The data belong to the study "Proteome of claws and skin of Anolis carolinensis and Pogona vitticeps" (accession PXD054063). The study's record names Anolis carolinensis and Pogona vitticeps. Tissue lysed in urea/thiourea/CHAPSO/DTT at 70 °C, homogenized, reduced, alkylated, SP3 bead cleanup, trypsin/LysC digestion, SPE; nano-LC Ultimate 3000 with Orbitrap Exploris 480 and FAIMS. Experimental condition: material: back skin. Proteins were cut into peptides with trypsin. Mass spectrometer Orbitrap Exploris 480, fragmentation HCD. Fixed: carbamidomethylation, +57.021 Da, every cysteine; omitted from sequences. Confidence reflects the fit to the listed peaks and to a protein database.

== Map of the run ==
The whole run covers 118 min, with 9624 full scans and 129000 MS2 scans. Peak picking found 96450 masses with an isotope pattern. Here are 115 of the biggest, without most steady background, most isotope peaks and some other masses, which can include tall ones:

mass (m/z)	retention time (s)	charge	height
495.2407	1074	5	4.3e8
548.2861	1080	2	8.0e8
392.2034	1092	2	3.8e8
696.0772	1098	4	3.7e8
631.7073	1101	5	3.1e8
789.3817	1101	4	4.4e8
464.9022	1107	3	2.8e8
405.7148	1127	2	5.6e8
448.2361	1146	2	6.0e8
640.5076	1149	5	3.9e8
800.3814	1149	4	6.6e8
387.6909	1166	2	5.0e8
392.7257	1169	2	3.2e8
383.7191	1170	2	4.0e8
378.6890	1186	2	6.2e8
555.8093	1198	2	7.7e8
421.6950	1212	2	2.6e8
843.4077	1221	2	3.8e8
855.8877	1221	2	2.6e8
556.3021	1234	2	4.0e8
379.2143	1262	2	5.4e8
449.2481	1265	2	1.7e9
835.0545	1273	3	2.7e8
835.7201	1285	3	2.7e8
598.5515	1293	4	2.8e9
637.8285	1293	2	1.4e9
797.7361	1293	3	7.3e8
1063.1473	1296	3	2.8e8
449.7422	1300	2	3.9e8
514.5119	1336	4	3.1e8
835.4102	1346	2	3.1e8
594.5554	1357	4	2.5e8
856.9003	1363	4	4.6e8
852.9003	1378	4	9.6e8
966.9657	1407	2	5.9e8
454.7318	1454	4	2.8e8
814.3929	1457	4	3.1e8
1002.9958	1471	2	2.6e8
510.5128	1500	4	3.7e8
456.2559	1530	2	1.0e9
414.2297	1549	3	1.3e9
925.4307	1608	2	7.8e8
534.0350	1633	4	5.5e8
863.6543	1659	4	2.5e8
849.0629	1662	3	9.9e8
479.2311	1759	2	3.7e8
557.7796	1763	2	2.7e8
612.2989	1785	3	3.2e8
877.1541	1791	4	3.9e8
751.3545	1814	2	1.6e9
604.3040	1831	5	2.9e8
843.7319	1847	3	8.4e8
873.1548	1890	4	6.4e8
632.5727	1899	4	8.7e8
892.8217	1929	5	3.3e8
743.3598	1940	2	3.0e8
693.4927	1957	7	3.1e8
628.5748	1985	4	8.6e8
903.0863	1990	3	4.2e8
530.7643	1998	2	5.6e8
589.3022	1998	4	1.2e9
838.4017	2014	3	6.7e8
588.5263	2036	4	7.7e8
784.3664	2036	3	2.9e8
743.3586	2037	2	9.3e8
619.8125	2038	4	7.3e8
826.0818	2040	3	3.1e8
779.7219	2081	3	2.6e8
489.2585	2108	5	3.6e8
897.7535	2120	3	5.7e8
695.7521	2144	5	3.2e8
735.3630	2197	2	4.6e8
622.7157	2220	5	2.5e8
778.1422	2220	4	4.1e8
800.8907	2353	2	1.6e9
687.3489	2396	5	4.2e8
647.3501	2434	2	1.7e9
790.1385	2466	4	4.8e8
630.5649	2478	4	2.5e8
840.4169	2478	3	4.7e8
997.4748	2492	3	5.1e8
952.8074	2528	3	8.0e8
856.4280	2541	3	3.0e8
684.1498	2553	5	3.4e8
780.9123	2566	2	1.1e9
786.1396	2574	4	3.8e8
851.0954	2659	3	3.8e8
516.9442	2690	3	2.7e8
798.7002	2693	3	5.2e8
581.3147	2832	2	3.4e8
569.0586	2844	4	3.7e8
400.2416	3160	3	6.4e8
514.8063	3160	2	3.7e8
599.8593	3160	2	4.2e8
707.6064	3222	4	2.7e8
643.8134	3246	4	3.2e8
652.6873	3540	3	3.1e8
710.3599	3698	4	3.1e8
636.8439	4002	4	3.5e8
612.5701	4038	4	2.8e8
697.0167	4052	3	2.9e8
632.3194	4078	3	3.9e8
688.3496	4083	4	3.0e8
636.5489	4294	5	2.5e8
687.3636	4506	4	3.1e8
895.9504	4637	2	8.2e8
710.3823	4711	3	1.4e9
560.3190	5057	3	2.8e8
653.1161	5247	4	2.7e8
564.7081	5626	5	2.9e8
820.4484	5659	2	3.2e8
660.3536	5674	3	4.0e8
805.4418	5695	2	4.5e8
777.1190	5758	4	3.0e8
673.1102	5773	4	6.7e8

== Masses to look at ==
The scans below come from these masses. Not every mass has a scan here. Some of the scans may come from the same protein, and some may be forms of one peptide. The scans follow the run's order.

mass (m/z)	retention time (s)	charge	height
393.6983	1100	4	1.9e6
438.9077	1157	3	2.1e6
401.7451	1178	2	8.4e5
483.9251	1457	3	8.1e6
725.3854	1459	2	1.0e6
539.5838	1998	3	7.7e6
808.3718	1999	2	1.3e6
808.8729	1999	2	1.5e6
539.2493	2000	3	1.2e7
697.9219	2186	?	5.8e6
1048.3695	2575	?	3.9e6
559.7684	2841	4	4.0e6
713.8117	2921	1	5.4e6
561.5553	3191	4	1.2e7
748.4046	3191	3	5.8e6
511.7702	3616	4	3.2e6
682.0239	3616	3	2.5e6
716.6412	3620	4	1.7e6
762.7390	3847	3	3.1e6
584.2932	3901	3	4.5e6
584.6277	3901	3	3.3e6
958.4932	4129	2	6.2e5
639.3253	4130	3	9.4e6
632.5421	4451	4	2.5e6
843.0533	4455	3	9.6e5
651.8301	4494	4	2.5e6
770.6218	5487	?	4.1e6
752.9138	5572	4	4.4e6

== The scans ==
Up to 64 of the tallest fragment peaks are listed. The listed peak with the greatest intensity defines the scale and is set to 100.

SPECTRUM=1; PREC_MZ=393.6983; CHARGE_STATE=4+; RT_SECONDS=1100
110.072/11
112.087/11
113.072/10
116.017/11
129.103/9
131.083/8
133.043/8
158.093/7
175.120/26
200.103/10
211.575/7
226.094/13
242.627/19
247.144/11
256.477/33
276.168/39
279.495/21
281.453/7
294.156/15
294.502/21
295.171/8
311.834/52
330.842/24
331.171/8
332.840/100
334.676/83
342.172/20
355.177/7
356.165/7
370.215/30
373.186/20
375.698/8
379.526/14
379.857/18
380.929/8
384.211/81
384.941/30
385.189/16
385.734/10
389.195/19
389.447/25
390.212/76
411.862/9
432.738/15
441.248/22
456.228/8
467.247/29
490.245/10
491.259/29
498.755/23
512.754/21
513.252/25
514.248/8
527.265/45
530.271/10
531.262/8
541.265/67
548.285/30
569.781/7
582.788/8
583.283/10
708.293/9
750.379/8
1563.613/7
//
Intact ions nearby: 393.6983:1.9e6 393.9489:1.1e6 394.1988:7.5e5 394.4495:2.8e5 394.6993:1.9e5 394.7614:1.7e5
Fragment ions:
ion	m/z
imm(H)	110.07
imm(R-NH3)	112.09
imm(C(cam))	133.04
y1-NH3	158.09
y1	175.12
b6³⁺	256.48
y2	276.17
b5²⁺	334.68
b8³⁺	342.17
y3-NH3	373.19
b6-NH3²⁺	375.70
b6²⁺	384.21
prec-H2O⁴⁺	389.20
prec-NH3⁴⁺	389.45
y3	390.21
b7²⁺	432.74
y4	491.26
b8²⁺	512.75
b8²⁺ M+1	513.25
y5-H2O	530.27
b9²⁺	541.27
y5	548.29
b10-H2O²⁺	582.79
Proposed peptides:
1. MRSHRVPCGTNTR: secure, 99%

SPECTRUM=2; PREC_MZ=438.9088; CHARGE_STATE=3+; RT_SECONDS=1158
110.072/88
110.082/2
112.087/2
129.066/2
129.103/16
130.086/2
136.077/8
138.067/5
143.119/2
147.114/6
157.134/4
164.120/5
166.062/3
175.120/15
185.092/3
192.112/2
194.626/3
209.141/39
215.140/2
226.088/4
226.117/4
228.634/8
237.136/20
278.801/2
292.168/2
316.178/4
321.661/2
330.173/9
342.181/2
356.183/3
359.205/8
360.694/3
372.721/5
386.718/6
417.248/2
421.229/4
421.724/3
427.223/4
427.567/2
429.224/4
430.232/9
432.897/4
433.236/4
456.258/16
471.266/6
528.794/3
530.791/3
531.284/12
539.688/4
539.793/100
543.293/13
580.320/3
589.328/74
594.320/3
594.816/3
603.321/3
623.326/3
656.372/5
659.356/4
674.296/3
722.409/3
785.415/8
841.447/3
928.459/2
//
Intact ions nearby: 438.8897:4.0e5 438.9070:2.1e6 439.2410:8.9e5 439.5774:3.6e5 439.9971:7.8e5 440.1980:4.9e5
Fragment ions:
ion	m/z
imm(H)	110.07
imm(R-NH3)	112.09
y1	175.12
SP internal	185.09
a2	209.14
y4²⁺	228.63
b2	237.14
b5-NH3²⁺	321.66
b5²⁺	330.17
y3-NH3	342.18
b3-H2O	356.18
y3	359.21
b6²⁺	386.72
b7-H2O²⁺	421.23
b7-NH3²⁺	421.72
EISP internal	427.22
b7²⁺	430.23
prec-H2O³⁺	432.90
prec-NH3³⁺	433.24
y4	456.26
y8²⁺	471.27
y9-H2O²⁺	530.79
y9-NH3²⁺	531.28
y9²⁺	539.79
y5	543.29
y10-H2O²⁺	580.32
y10²⁺	589.33
y6	656.37
y7	785.42
b7-H2O	841.45
Proposed peptides:
1. HVHREISPPSR: secure, 99%

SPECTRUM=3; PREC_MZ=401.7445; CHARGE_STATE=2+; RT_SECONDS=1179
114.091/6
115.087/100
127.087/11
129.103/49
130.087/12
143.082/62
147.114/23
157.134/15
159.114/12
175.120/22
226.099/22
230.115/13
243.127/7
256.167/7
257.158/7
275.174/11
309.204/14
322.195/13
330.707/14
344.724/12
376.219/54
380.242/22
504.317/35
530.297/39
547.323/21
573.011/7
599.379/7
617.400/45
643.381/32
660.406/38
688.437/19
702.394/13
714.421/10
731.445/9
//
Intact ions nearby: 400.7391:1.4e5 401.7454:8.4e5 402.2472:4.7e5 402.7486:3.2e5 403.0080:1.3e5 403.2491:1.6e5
Fragment ions:
ion	m/z
a2	115.09
y1-H2O	129.10
y1-NH3	130.09
b2	143.08
y1	147.11
TQ internal	230.12
b3	256.17
y2	275.17
y5-NH3²⁺	322.20
y5²⁺	330.71
y3	376.22
y4-NH3	530.30
y4	547.32
y5-NH3	643.38
y5	660.41
y6-NH3	714.42
y6	731.45
Proposed peptides:
1. AALK[Carbamyl]TQK: probable, 90%

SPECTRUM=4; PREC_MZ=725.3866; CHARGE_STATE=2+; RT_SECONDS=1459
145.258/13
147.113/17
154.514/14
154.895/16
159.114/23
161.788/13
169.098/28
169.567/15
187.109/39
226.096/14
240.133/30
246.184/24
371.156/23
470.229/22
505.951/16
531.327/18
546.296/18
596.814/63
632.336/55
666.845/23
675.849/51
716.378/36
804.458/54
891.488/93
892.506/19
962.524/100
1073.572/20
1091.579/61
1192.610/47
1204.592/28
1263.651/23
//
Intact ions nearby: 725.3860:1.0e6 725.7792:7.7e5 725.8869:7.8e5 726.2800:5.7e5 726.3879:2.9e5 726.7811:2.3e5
Fragment ions:
ion	m/z
y1	147.11
a2	159.11
b2-H2O	169.10
b2	187.11
b3-H2O	240.13
y2	246.18
b5-H2O	470.23
y4	531.33
y10²⁺	546.30
y11²⁺	596.81
y12²⁺	632.34
y13-H2O²⁺	666.85
y13²⁺	675.85
prec-H2O²⁺	716.38
y7	804.46
y8	891.49
y9	962.52
y10-H2O	1073.57
y10	1091.58
y11	1192.61
b12	1204.59
y12	1263.65
Proposed peptides:
1. VSATEASSSVREVK: secure, 99%

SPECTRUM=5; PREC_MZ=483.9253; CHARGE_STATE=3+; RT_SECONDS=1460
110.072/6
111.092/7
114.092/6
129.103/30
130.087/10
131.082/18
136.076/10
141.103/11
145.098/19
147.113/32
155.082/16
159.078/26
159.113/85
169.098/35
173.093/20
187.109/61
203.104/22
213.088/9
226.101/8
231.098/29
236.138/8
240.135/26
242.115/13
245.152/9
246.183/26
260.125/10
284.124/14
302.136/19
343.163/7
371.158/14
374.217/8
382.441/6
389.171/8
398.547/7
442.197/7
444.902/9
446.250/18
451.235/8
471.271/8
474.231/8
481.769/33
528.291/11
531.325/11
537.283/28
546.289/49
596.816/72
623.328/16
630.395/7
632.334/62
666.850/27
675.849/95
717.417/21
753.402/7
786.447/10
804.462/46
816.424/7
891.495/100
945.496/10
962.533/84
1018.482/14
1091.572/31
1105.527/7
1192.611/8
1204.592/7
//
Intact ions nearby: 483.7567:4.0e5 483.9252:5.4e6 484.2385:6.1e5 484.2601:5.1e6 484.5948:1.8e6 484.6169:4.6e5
The same neutral mass as scan 4, in a different charge state and at about the same time. Shared peaks include that scan's y8, y9, y10, y10²⁺, y11, y11²⁺, y12²⁺ and y13²⁺.
Fragment ions:
ion	m/z
y1-H2O	129.10
y1-NH3	130.09
SA-CO internal	131.08
AT-CO internal	145.10
y1	147.11
AT-H2O internal	155.08
SA internal	159.08
a2	159.11
b2-H2O	169.10
AT internal	173.09
b2	187.11
TE-CO internal	203.10
TE-H2O internal	213.09
TE internal	231.10
b3-H2O	240.14
SAT-H2O internal	242.12
y2	246.18
SAT internal	260.13
ATE-H2O internal	284.12
ATE internal	302.14
SATE internal	389.17
y8²⁺	446.25
y9²⁺	481.77
y4	531.33
y10-H2O²⁺	537.28
y10²⁺	546.29
y11²⁺	596.82
y12-H2O²⁺	623.33
y5	630.40
y12²⁺	632.33
y13-H2O²⁺	666.85
y13²⁺	675.85
y7-H2O	786.45
y7	804.46
y8	891.50
y9-NH3	945.50
y9	962.53
y10	1091.57
y11	1192.61
b12	1204.59
Proposed peptides:
1. VSATEASSSVREVK: secure, 99%

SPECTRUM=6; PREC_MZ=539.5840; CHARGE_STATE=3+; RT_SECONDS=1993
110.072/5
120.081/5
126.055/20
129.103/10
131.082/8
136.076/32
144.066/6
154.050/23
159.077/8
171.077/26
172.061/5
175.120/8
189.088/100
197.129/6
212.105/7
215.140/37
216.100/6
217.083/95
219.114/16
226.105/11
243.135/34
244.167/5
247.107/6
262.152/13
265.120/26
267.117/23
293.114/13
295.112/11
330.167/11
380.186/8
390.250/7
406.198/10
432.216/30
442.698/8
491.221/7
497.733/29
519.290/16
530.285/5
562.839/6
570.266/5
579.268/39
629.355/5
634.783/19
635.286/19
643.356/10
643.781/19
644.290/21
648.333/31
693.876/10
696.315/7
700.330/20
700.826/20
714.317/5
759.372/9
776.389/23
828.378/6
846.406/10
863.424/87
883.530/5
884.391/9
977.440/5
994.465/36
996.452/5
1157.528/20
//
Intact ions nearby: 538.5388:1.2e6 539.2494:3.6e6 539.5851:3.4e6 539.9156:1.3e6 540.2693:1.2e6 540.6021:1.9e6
Fragment ions:
ion	m/z
imm(Y)	136.08
y1	175.12
a2	189.09
EL-CO internal	215.14
SQ internal	216.10
b2	217.08
EL internal	243.14
y2	262.15
EY-CO internal	265.12
YM-CO internal	267.12
EY internal	293.11
YM internal	295.11
b3	330.17
y6-NH3²⁺	380.19
y3	390.25
LEY internal	406.20
y7²⁺	432.22
y8²⁺	497.73
y4	519.29
y9-H2O²⁺	570.27
y9²⁺	579.27
y10-H2O²⁺	634.78
y10-H2O²⁺ M+1	635.29
y5	648.33
y11²⁺	700.33
y11²⁺ M+1	700.83
y6-NH3	759.37
y6	776.39
y7	863.42
y8-NH3	977.44
y8	994.47
y9	1157.53
Proposed peptides:
1. SELEYMSQEEKSR as its M+1 isotope: secure, 99%

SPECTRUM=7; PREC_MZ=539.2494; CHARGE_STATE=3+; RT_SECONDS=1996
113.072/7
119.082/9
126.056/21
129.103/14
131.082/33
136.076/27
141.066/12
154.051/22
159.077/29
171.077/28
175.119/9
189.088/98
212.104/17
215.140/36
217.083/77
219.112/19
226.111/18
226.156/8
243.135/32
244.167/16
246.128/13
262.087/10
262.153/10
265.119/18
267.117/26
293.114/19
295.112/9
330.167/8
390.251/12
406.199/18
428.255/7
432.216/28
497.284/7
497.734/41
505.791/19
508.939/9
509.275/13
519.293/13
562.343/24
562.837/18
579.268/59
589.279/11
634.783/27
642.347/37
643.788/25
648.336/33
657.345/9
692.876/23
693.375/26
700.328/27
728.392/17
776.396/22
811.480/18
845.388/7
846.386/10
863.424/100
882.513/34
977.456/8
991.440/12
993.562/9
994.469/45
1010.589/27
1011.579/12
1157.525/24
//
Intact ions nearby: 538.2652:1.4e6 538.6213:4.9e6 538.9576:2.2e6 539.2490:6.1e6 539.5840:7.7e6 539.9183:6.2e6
Fragment ions:
ion	m/z
imm(Y)	136.08
y1	175.12
a2	189.09
EL-CO internal	215.14
b2	217.08
EL internal	243.14
y2	262.15
EY-CO internal	265.12
YM-CO internal	267.12
EY internal	293.11
YM internal	295.11
b3	330.17
y3	390.25
LEY internal	406.20
y7²⁺	432.22
y8²⁺	497.73
y4	519.29
y9²⁺	579.27
y10-H2O²⁺	634.78
y10²⁺	643.79
y5	648.34
y11²⁺	700.33
y6	776.40
y7-NH3	846.39
y7	863.42
y8	994.47
y9	1157.53
Proposed peptides:
1. SELEYMSQEEKSR: secure, 99%

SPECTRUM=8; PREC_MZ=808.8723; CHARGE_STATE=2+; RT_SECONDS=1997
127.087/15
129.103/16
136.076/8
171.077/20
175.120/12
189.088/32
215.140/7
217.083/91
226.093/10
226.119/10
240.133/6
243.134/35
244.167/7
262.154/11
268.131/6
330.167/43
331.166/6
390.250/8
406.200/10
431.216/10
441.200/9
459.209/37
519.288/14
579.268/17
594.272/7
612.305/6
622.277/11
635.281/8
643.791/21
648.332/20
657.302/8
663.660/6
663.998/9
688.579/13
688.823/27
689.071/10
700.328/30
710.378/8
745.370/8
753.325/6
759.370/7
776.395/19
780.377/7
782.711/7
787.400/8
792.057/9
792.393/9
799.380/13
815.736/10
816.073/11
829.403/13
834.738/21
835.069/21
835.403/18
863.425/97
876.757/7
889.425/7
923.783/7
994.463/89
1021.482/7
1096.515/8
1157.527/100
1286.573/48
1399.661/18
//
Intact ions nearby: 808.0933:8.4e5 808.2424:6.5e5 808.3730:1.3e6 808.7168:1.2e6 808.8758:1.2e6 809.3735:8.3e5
Fragment ions:
ion	m/z
imm(Y)	136.08
y1	175.12
a2	189.09
EL-CO internal	215.14
b2	217.08
EL internal	243.13
y2	262.15
b3	330.17
y3	390.25
LEY internal	406.20
a4	431.22
b4-H2O	441.20
b4	459.21
y4	519.29
y9²⁺	579.27
b5	622.28
y10-NH3²⁺	635.28
y10²⁺	643.79
y5	648.33
y11²⁺	700.33
b6	753.33
y6-NH3	759.37
y6	776.40
y7	863.43
y8	994.46
y9	1157.53
y10	1286.57
y11	1399.66
Proposed peptides:
1. SELEYMSQEEKSR as its M+1 isotope: secure, 99%

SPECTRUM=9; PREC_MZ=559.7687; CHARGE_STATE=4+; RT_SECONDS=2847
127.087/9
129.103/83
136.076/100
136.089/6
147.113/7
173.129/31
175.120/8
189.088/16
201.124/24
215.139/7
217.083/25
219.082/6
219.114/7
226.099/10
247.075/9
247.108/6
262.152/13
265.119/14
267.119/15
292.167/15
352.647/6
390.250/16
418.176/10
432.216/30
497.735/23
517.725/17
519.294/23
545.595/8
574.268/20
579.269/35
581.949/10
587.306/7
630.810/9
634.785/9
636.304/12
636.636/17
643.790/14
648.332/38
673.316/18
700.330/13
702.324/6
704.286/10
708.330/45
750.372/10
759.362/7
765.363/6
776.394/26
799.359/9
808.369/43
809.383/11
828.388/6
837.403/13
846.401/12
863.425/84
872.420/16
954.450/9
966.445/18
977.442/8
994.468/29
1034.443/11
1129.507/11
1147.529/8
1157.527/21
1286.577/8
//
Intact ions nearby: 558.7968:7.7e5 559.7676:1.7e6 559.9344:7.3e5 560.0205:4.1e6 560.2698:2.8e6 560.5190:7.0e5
Compared with scan 7, this peptide measures about 620.32 Da heavier. The peaks in common include that scan's y7, y7²⁺, y8, y8²⁺, y9, y9²⁺, y10²⁺ and y11²⁺. Moved by the same mass: scan 7's b2 to 837.40 (b7 here).
Fragment ions:
ion	m/z
imm(Y)	136.08
a2	173.13
y1	175.12
SE-CO internal	189.09
b2	201.12
SE internal	217.08
MS internal	219.08
y2	262.15
YK internal	292.17
y3	390.25
y7²⁺	432.22
y8²⁺	497.74
y4	519.29
y9²⁺	579.27
y14³⁺	581.95
y10-H2O²⁺	634.79
y15³⁺	636.30
y15³⁺ M+1	636.64
y10²⁺	643.79
y5	648.33
y11²⁺	700.33
y17³⁺	708.33
y6-NH3	759.36
y6	776.39
y13-H2O²⁺	799.36
y13²⁺	808.37
b7	837.40
y7-NH3	846.40
y7	863.43
y14²⁺	872.42
y8-NH3	977.44
y8	994.47
y9	1157.53
y10	1286.58
Proposed peptides:
1. LSEYKSELEYMSQEEKSR: secure, 99%

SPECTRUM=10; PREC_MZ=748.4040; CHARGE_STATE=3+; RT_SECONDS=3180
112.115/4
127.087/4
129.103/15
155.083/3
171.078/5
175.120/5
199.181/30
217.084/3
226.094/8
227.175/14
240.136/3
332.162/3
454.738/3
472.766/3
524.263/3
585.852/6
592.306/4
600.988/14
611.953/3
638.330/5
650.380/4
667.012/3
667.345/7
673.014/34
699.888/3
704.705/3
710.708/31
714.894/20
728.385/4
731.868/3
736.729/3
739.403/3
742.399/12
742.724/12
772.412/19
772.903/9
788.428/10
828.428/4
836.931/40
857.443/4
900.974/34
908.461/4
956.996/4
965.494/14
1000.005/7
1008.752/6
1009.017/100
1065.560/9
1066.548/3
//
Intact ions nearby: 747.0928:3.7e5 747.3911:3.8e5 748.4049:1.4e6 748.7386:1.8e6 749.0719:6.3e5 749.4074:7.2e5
Fragment ions:
ion	m/z
y1	175.12
a2	199.18
SE internal	217.08
b2	227.18
y8²⁺	472.77
y10²⁺	585.85
y5	592.31
y11²⁺	650.38
y17³⁺	673.01
y18³⁺	710.71
y12²⁺	714.89
b12²⁺	728.39
prec-H2O³⁺	742.40
prec-NH3³⁺	742.72
y13²⁺	772.41
y7	788.43
y14-NH3²⁺	828.43
y14²⁺	836.93
y15²⁺	900.97
y16-NH3²⁺	957.00
y16²⁺	965.49
y17-H2O²⁺	1000.01
y17²⁺	1009.02
y18²⁺	1065.56
Proposed peptides:
1. ILSEKEDEELLRPVTTSQR: secure, 99%

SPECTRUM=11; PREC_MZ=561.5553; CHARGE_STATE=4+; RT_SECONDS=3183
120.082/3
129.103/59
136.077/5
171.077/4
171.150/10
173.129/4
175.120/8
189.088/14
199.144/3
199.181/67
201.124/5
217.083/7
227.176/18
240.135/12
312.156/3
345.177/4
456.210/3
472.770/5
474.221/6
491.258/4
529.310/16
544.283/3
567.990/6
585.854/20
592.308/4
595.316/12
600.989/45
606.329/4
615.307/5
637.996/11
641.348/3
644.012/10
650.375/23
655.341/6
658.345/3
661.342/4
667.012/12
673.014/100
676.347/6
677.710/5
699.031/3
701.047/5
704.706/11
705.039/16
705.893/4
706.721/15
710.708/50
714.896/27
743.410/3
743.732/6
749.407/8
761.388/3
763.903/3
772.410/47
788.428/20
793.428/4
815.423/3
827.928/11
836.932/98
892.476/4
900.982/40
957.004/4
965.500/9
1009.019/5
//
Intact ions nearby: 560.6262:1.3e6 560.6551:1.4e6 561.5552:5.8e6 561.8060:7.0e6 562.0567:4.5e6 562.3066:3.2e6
Same neutral mass as scan 10, in a different charge state and at about the same time. Shared peaks include that scan's y12²⁺, y13²⁺, y14²⁺, y15²⁺, y16²⁺, y17²⁺, y17³⁺ and y18³⁺.
Fragment ions:
ion	m/z
TS-H2O internal	171.08
LS-CO internal	173.13
y1	175.12
TS internal	189.09
a2	199.18
LS internal	201.12
SE internal	217.08
b2	227.18
SEK internal	345.18
y8²⁺	472.77
SEKE internal	474.22
y4	491.26
y9²⁺	529.31
y10²⁺	585.85
y5	592.31
y15³⁺	600.99
y11²⁺	650.38
y17³⁺	673.01
y12-H2O²⁺	705.89
y18³⁺	710.71
y12²⁺	714.90
y13-NH3²⁺	763.90
y13²⁺	772.41
y7	788.43
b7	815.42
y14-H2O²⁺	827.93
y14²⁺	836.93
y15²⁺	900.98
y16²⁺	965.50
y17²⁺	1009.02
Proposed peptides:
1. ILSEKEDEELLRPVTTSQR: secure, 99%

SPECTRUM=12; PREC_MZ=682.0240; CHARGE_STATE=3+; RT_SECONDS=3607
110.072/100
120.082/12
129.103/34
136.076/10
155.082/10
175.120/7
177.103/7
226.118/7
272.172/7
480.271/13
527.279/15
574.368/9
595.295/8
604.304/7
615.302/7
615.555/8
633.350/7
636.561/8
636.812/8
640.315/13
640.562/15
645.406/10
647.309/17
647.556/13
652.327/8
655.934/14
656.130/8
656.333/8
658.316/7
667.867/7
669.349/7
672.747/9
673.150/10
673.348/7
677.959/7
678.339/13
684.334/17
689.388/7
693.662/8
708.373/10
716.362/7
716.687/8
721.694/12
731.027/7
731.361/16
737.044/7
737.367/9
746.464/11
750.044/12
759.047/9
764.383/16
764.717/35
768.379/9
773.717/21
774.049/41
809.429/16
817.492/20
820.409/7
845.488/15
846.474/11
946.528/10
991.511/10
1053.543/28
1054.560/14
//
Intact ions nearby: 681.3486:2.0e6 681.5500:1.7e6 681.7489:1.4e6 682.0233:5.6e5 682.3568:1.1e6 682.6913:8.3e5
Fragment ions:
ion	m/z
imm(H)	110.07
imm(F)	120.08
imm(Y)	136.08
y1	175.12
y2	272.17
y4	480.27
y9²⁺	527.28
y5	595.30
y11-NH3²⁺	647.31
y6	708.37
y7	809.43
b8	991.51
y9	1053.54
Proposed peptides:
1. KYEVLTQEPFTLDHAPR: secure, 99%

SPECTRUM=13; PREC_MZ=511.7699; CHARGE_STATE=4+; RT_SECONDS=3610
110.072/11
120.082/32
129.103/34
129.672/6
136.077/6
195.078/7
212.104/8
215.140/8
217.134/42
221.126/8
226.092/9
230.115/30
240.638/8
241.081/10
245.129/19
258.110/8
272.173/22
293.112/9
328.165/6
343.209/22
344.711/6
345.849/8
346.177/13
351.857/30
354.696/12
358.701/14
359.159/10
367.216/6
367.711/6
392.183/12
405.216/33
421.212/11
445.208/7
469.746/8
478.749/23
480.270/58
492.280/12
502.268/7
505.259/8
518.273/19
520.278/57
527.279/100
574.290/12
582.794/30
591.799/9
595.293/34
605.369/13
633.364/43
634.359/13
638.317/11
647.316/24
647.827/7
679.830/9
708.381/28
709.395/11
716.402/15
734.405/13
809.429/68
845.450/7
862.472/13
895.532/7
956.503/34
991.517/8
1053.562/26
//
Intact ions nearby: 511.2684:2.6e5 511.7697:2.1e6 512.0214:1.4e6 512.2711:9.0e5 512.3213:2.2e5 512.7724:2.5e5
Same neutral mass as scan 12, at another charge and at about the same time. The peaks in common include that scan's b8, y2, y4, y5, y6, y7, y9 and y9²⁺.
Fragment ions:
ion	m/z
imm(H)	110.07
imm(F)	120.08
imm(Y)	136.08
TQ-H2O internal	212.10
LT internal	215.14
PF-CO internal	217.13
TQ internal	230.12
y4²⁺	240.64
PF internal	245.13
QE internal	258.11
y2	272.17
YE internal	293.11
y3	343.21
y6-NH3²⁺	346.18
y9³⁺	351.86
y6²⁺	354.70
b6-H2O²⁺	358.70
TQE internal	359.16
b6²⁺	367.71
YEV internal	392.18
y7²⁺	405.22
b3	421.21
y8-H2O²⁺	469.75
y8²⁺	478.75
y4	480.27
a4	492.28
b4-H2O	502.27
y9-H2O²⁺	518.27
b4	520.28
y9²⁺	527.28
PFTLD internal	574.29
y10-H2O²⁺	582.79
y10²⁺	591.80
y5	595.29
a5	605.37
b5	633.36
y11-NH3²⁺	647.32
y6	708.38
b6-H2O	716.40
b6	734.41
y7	809.43
b7-NH3	845.45
b7	862.47
y8	956.50
b8	991.52
y9	1053.56
Proposed peptides:
1. KYEVLTQEPFTLDHAPR: secure, 99%

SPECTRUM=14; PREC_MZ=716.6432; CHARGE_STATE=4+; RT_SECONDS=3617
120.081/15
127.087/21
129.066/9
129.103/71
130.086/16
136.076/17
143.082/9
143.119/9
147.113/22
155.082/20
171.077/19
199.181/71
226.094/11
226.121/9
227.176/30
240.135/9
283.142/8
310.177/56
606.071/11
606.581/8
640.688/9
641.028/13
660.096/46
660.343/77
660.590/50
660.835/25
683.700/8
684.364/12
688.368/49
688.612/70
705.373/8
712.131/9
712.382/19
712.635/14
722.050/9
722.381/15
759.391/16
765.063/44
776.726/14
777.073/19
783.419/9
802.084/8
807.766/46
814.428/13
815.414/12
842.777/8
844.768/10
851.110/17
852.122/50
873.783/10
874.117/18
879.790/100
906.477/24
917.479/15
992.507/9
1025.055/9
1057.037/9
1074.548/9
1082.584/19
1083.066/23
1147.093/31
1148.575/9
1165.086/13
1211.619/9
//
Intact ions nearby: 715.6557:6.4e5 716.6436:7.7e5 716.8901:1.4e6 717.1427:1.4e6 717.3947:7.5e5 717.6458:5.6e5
Against scan 11, the neutral mass is about 620.35 Da heavier. The peaks in common include scan 11's b2 and b7. Moved by the same mass, divided by the ion's charge: that scan's y12²⁺ to 1025.06 (y17²⁺ here), y13²⁺ to 1082.58 (y18²⁺ here), y14²⁺ to 1147.09 (y19²⁺ here), y15³⁺ to 807.77 (y20³⁺ here), y17³⁺ to 879.79 (y22³⁺ here).
Fragment ions:
ion	m/z
y1-H2O	129.10
y1-NH3	130.09
imm(Y)	136.08
y1	147.11
a2	199.18
b2	227.18
y2	310.18
y16³⁺	640.69
y16³⁺ M+1	641.03
y22⁴⁺	660.10
y22⁴⁺ M+1	660.34
y22⁴⁺ M+2	660.59
y22⁴⁺ M+3	660.84
y17³⁺	683.70
y23⁴⁺	688.37
prec-H2O⁴⁺	712.13
prec-NH3⁴⁺	712.38
prec-NH3⁴⁺ M+1	712.64
y18³⁺	722.05
y18³⁺ M+1	722.38
y19³⁺	765.06
y20³⁺	807.77
b7	815.41
b22³⁺	852.12
y22³⁺	879.79
b23³⁺	906.48
y23³⁺	917.48
y8-H2O	992.51
y17²⁺	1025.06
y18²⁺	1082.58
y19²⁺	1147.09
Proposed peptides:
1. ILSEKEDEELLRPVTTSQRLSEYK: probable, 85%

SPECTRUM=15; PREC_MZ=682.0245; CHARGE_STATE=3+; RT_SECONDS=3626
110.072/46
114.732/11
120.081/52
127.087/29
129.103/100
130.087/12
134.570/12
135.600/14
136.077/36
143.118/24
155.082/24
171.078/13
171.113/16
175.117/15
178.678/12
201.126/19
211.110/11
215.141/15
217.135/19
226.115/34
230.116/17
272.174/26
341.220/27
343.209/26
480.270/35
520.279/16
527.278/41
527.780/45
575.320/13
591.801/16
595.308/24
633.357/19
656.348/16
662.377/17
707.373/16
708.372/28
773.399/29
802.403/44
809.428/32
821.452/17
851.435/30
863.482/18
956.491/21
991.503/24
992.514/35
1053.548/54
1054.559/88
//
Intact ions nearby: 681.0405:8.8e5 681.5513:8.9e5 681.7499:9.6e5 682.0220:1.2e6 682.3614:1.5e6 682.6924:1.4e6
Same neutral mass as scan 13, in a different charge state and at about the same time. Recurring here: that scan's y3, y4, y6, y7, y8, y9, y9²⁺ and y10²⁺.
Fragment ions:
ion	m/z
imm(H)	110.07
imm(F)	120.08
imm(Y)	136.08
y1	175.12
b3²⁺	211.11
LT internal	215.14
y2	272.17
y3	343.21
y4	480.27
b4	520.28
y9²⁺	527.28
y9²⁺ M+1	527.78
y10²⁺	591.80
b5	633.36
y6	708.37
y7	809.43
b14²⁺	851.44
y8	956.49
b8	991.50
y9	1053.55
Proposed peptides:
1. KYEVLTQEPFTLDHAPR: secure, 99%

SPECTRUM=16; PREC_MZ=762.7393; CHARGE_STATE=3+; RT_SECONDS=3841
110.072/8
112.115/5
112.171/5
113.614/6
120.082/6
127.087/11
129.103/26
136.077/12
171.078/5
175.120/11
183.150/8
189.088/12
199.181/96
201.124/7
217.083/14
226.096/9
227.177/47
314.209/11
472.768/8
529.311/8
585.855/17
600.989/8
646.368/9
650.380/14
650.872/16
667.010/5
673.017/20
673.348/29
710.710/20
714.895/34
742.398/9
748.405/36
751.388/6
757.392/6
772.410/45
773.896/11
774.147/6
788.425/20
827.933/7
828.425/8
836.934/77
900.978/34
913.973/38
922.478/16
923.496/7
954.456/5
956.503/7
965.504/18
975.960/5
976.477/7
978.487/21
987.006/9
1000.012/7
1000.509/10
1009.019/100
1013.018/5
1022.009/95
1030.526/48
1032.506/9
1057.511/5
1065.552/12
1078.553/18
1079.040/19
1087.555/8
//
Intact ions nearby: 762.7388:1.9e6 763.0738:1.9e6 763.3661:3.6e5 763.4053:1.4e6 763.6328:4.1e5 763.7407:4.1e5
Against scan 11, the neutral mass is about 43.00 Da heavier. Shared peaks include that scan's y7, y8²⁺, y9²⁺, y10²⁺, y11²⁺, y12²⁺, y13²⁺ and y14²⁺. Shifted by that mass, divided by the ion's charge: that scan's y15²⁺ to 922.48, y16²⁺ to 987.01, y17²⁺ to 1030.53.
Fragment ions:
ion	m/z
TS-H2O internal	171.08
y1	175.12
TS internal	189.09
a2	199.18
LS internal	201.12
SE internal	217.08
b2	227.18
b3	314.21
y8²⁺	472.77
y9²⁺	529.31
y10²⁺	585.86
y11²⁺	650.38
y12²⁺	714.90
y13²⁺	772.41
y7	788.43
y14-H2O²⁺	827.93
y14-NH3²⁺	828.43
y14²⁺	836.93
y15-NH3²⁺	913.97
y15²⁺	922.48
y16-NH3²⁺	978.49
y16²⁺	987.01
y17-NH3²⁺	1022.01
y17²⁺	1030.53
y18-NH3²⁺	1078.55
Proposed peptides:
1. ILSEK[Carbamyl]EDEELLRPVTTSQR: probable, 90%

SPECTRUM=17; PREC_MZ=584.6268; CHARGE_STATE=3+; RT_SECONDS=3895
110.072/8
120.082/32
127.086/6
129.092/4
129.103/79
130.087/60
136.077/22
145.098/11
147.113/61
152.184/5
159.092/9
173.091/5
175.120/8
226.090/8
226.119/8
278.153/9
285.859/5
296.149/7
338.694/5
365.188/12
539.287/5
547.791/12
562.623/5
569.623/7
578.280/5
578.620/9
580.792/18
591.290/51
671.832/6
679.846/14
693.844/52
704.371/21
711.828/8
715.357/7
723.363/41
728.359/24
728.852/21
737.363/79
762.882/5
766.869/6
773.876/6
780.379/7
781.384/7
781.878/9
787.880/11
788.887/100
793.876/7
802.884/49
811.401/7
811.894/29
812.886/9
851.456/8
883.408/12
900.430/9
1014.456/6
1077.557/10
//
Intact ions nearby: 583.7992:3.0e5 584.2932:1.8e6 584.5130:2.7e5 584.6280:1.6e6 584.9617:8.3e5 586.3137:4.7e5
Fragment ions:
ion	m/z
imm(F)	120.08
y1-H2O	129.10
y1-NH3	130.09
imm(Y)	136.08
a2	145.10
y1	147.11
b2	173.09
y2	278.15
b5²⁺	296.15
y3	365.19
b9-NH3²⁺	539.29
b9²⁺	547.79
prec-H2O³⁺	578.28
prec-NH3³⁺	578.62
y9²⁺	580.79
b5	591.29
b11²⁺	693.84
b6	704.37
y11²⁺	711.83
b12-H2O²⁺	728.36
b12-NH3²⁺	728.85
b12²⁺	737.36
y12-NH3²⁺	781.38
b13-H2O²⁺	793.88
b13²⁺	802.88
b7	851.46
y7-NH3	883.41
y7	900.43
b9-NH3	1077.56
Proposed peptides:
1. TARFDIFSRYESMK as its M+1 isotope: secure, 99%

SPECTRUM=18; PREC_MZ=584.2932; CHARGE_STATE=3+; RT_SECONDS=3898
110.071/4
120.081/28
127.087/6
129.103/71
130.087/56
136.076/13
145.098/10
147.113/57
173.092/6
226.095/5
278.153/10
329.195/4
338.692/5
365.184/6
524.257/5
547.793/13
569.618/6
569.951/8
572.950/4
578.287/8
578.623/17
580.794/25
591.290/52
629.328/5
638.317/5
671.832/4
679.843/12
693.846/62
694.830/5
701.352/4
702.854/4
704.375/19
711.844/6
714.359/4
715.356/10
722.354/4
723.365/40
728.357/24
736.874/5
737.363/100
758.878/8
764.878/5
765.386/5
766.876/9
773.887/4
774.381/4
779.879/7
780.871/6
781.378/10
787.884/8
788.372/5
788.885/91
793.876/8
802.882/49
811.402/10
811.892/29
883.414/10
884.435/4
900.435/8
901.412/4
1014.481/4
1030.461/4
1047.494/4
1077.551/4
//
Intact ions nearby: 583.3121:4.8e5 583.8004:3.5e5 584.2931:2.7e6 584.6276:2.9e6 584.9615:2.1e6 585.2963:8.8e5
Fragment ions:
ion	m/z
imm(F)	120.08
y1-H2O	129.10
y1-NH3	130.09
imm(Y)	136.08
a2	145.10
y1	147.11
b2	173.09
y2	278.15
b3	329.20
y3	365.18
y8²⁺	524.26
b9²⁺	547.79
prec-H2O³⁺	578.29
prec-NH3³⁺	578.62
y9²⁺	580.79
b5	591.29
b10²⁺	629.33
y10²⁺	638.32
b11²⁺	693.85
b6	704.38
y11²⁺	711.84
b12-H2O²⁺	728.36
b12²⁺	737.36
y12-NH3²⁺	781.38
b13-H2O²⁺	793.88
b13²⁺	802.88
y7	900.44
y8-NH3	1030.46
y8	1047.49
b9-NH3	1077.55
Proposed peptides:
1. TARFDIFSRYESMK: secure, 99%

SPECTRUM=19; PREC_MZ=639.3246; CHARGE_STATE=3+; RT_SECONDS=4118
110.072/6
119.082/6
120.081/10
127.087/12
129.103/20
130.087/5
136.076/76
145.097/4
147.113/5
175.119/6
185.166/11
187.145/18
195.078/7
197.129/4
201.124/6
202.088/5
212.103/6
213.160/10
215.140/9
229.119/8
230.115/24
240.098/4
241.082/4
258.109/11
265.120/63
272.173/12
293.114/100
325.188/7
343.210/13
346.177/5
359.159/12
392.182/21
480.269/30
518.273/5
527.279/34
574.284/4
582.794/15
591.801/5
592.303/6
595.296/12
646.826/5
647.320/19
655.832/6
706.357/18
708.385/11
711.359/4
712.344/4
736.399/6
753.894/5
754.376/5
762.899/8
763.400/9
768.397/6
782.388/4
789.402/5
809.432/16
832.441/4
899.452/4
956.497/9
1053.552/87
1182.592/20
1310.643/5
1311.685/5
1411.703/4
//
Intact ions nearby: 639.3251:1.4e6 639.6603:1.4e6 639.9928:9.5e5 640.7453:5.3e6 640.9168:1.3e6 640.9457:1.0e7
Relative to scan 12, this peptide measures about 128.10 Da lighter. Shared peaks include scan 12's y1, y2, y4, y5, y6, y7, y9 and y9²⁺.
Fragment ions:
ion	m/z
imm(H)	110.07
imm(F)	120.08
imm(Y)	136.08
y1	175.12
VL-CO internal	185.17
LT-CO internal	187.15
LT-H2O internal	197.13
EV-CO internal	201.12
TQ-H2O internal	212.10
VL internal	213.16
LT internal	215.14
EV internal	229.12
TQ internal	230.12
QE-H2O internal	240.10
QE internal	258.11
a2	265.12
y2	272.17
b2	293.11
y3	343.21
y6-NH3²⁺	346.18
TQE internal	359.16
b3	392.18
y4	480.27
y9-H2O²⁺	518.27
y9²⁺	527.28
y10-H2O²⁺	582.79
y10²⁺	591.80
y10²⁺ M+1	592.30
y5	595.30
y11-H2O²⁺	646.83
y11-NH3²⁺	647.32
y11²⁺	655.83
y12²⁺	706.36
y6	708.39
y13-H2O²⁺	753.89
y13-NH3²⁺	754.38
y13²⁺	762.90
y13²⁺ M+1	763.40
y7	809.43
y8	956.50
y9	1053.55
y10	1182.59
y11	1310.64
y12	1411.70
Proposed peptides:
1. YEVLTQEPFTLDHAPR: secure, 99%

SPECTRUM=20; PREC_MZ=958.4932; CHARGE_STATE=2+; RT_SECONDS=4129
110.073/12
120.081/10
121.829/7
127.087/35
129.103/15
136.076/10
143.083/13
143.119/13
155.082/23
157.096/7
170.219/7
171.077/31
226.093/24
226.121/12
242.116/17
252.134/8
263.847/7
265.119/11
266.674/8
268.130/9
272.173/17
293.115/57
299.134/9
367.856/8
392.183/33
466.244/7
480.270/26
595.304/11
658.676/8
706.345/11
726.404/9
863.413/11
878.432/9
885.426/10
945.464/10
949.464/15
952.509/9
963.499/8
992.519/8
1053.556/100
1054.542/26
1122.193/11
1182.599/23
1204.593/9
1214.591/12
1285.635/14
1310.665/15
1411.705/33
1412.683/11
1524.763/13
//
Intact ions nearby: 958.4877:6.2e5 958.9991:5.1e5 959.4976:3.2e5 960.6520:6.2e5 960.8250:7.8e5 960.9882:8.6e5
The same neutral mass as scan 19, at another charge and at about the same time. Recurring here: scan 19's y2, y4, y5, y9, y10, y11, y12 and y12²⁺.
Fragment ions:
ion	m/z
imm(H)	110.07
imm(F)	120.08
imm(Y)	136.08
a2	265.12
y2	272.17
b2	293.12
b3	392.18
y4	480.27
y5	595.30
y12²⁺	706.35
b7	863.41
y9	1053.56
y10	1182.60
y11	1310.67
y12	1411.71
Proposed peptides:
1. YEVLTQEPFTLDHAPR: probable, 90%

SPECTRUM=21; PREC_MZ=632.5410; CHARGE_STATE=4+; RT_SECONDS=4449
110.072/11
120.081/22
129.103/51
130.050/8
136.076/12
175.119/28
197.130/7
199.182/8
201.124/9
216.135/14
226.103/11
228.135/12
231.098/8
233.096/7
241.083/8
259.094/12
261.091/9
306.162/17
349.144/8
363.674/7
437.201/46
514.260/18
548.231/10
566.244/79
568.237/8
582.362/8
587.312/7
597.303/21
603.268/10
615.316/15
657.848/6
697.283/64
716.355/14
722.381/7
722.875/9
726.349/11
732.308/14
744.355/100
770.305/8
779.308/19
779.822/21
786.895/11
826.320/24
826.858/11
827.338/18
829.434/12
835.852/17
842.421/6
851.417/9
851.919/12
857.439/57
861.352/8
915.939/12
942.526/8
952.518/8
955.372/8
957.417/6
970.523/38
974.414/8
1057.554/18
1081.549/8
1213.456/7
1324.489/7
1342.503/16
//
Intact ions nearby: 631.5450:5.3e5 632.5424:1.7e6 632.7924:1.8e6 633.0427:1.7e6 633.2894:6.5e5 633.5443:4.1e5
Fragment ions:
ion	m/z
y1	175.12
VT internal	201.12
SK internal	216.14
TE internal	231.10
EM-CO internal	233.10
EE-H2O internal	241.08
EE internal	259.09
EM internal	261.09
y2	306.16
y5²⁺	349.14
b6-H2O²⁺	363.67
y3	437.20
b4	514.26
y4-H2O	548.23
y4	566.24
b5-H2O	597.30
b5	615.32
b11²⁺	657.85
y5	697.28
a6	716.36
b12²⁺	722.38
b6-H2O	726.35
b6	744.36
y12-H2O²⁺	770.31
y12²⁺	779.31
b13²⁺	786.90
y6	826.32
y13-H2O²⁺	826.86
y13-NH3²⁺	827.34
y13²⁺	835.85
b14-H2O²⁺	842.42
b14²⁺	851.42
b14²⁺ M+1	851.92
b7	857.44
b15²⁺	915.94
a8	942.53
b8-H2O	952.52
y7	955.37
b8	970.52
b9	1057.55
y9	1213.46
y10-H2O	1324.49
y10	1342.50
Proposed peptides:
1. EREVTEIISKEEEEEMEMMR: secure, 99%

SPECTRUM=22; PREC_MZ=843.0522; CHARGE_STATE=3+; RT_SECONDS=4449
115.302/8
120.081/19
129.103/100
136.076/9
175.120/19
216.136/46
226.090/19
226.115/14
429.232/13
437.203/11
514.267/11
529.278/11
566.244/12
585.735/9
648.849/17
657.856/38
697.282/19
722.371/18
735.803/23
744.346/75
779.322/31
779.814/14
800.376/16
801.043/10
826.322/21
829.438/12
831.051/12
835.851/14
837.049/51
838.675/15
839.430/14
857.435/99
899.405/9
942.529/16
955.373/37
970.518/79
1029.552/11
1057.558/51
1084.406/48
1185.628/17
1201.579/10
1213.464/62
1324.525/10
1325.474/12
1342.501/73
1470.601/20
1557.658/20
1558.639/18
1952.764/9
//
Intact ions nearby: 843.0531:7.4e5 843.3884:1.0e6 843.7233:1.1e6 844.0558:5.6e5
Same neutral mass as scan 21, at another charge and at about the same time. Recurring here: scan 21's y4, y5, y6, y7, y9, y10, y12²⁺ and y13²⁺.
Fragment ions:
ion	m/z
y1	175.12
SK internal	216.14
y3	437.20
b4	514.27
b9²⁺	529.28
y4	566.24
b11-H2O²⁺	648.85
b11²⁺	657.86
y5	697.28
b12²⁺	722.37
y11²⁺	735.80
b6	744.35
y12²⁺	779.32
y6	826.32
a7	829.44
y13²⁺	835.85
prec-H2O³⁺	837.05
b7-H2O	839.43
b7	857.44
a8	942.53
y7	955.37
b8	970.52
b9	1057.56
y8	1084.41
b10	1185.63
y9	1213.46
y10-NH3	1325.47
y10	1342.50
y11	1470.60
Proposed peptides:
1. EREVTEIISKEEEEEMEMMR: secure, 99%

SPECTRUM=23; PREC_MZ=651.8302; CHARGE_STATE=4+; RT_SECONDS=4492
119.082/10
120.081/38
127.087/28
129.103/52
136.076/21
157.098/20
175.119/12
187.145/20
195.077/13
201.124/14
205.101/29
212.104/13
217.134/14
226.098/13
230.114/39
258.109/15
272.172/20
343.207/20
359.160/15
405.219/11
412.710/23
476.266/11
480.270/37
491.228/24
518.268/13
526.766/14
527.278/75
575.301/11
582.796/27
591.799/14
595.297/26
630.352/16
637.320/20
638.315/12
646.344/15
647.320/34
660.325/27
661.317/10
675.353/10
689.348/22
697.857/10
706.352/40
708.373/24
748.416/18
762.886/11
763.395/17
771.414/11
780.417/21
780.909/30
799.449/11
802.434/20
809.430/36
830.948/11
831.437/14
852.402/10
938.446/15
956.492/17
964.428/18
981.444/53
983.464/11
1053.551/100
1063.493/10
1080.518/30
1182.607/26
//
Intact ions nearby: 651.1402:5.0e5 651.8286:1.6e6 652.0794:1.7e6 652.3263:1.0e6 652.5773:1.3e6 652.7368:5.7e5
Relative to scan 15, the neutral mass is about 560.24 Da heavier. The peaks in common include that scan's y3, y4, y6, y7, y8, y9, y9²⁺ and y10²⁺. Moved by the same mass, divided by the ion's charge: scan 15's b3²⁺ to 491.23 (b7²⁺ here), b4 to 1080.52 (b8 here).
Fragment ions:
ion	m/z
imm(F)	120.08
imm(Y)	136.08
y1	175.12
a2	205.10
TQ-H2O internal	212.10
TQ internal	230.11
QE internal	258.11
y2	272.17
y3	343.21
TQE internal	359.16
y7²⁺	405.22
y4	480.27
b7²⁺	491.23
y9-H2O²⁺	518.27
y9²⁺	527.28
y10-H2O²⁺	582.80
y10²⁺	591.80
y5	595.30
prec-H2O⁴⁺	647.32
b5	689.35
y12²⁺	706.35
y6	708.37
y13²⁺	762.89
y7	809.43
b6	852.40
y8	956.49
b7-NH3	964.43
b7	981.44
y9	1053.55
b8-NH3	1063.49
b8	1080.52
y10	1182.61
Proposed peptides:
1. TMERK[Carbamyl]YEVLTQEPFTLDHAPR: probable, 85%

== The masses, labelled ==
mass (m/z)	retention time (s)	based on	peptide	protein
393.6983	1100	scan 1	MRSHRVPCGTNTR	TTN
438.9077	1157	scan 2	HVHREISPPSR	TTN
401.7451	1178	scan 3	AALK[Carbamyl]TQK	TTN
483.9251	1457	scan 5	VSATEASSSVREVK	TTN
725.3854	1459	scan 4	VSATEASSSVREVK	TTN
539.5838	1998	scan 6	SELEYMSQEEKSR as its M+1 isotope	TTN
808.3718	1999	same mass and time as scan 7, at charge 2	SELEYMSQEEKSR	TTN
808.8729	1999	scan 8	SELEYMSQEEKSR as its M+1 isotope	TTN
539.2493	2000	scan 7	SELEYMSQEEKSR	TTN
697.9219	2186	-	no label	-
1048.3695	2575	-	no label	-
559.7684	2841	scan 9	LSEYKSELEYMSQEEKSR	TTN
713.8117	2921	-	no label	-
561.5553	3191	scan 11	ILSEKEDEELLRPVTTSQR	TTN
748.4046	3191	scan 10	ILSEKEDEELLRPVTTSQR	TTN
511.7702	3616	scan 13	KYEVLTQEPFTLDHAPR	TTN
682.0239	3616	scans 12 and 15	KYEVLTQEPFTLDHAPR	TTN
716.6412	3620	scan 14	ILSEKEDEELLRPVTTSQRLSEYK	TTN
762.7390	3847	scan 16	ILSEK[Carbamyl]EDEELLRPVTTSQR	TTN
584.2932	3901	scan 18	TARFDIFSRYESMK	TTN
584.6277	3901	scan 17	TARFDIFSRYESMK as its M+1 isotope	TTN
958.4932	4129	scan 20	YEVLTQEPFTLDHAPR	TTN
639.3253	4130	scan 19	YEVLTQEPFTLDHAPR	TTN
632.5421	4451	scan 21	EREVTEIISKEEEEEMEMMR	TTN
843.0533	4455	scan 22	EREVTEIISKEEEEEMEMMR	TTN
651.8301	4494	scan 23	TMERK[Carbamyl]YEVLTQEPFTLDHAPR	TTN
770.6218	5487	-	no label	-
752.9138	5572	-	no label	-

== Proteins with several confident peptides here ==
- Scans 1, 2, 3, 4, 5, 6, 7, 8, 9, 10, 11, 12, 13, 14, 15, 16, 17, 18, 19, 20, 21, 22 and 23: 13 peptides of Titin (TTN, A0ABM5EUM0). These scans cover residues 34272-34308, 34314-34344, 34407-34448, 34453-34465 and 34575-34588 of its 35318 residues.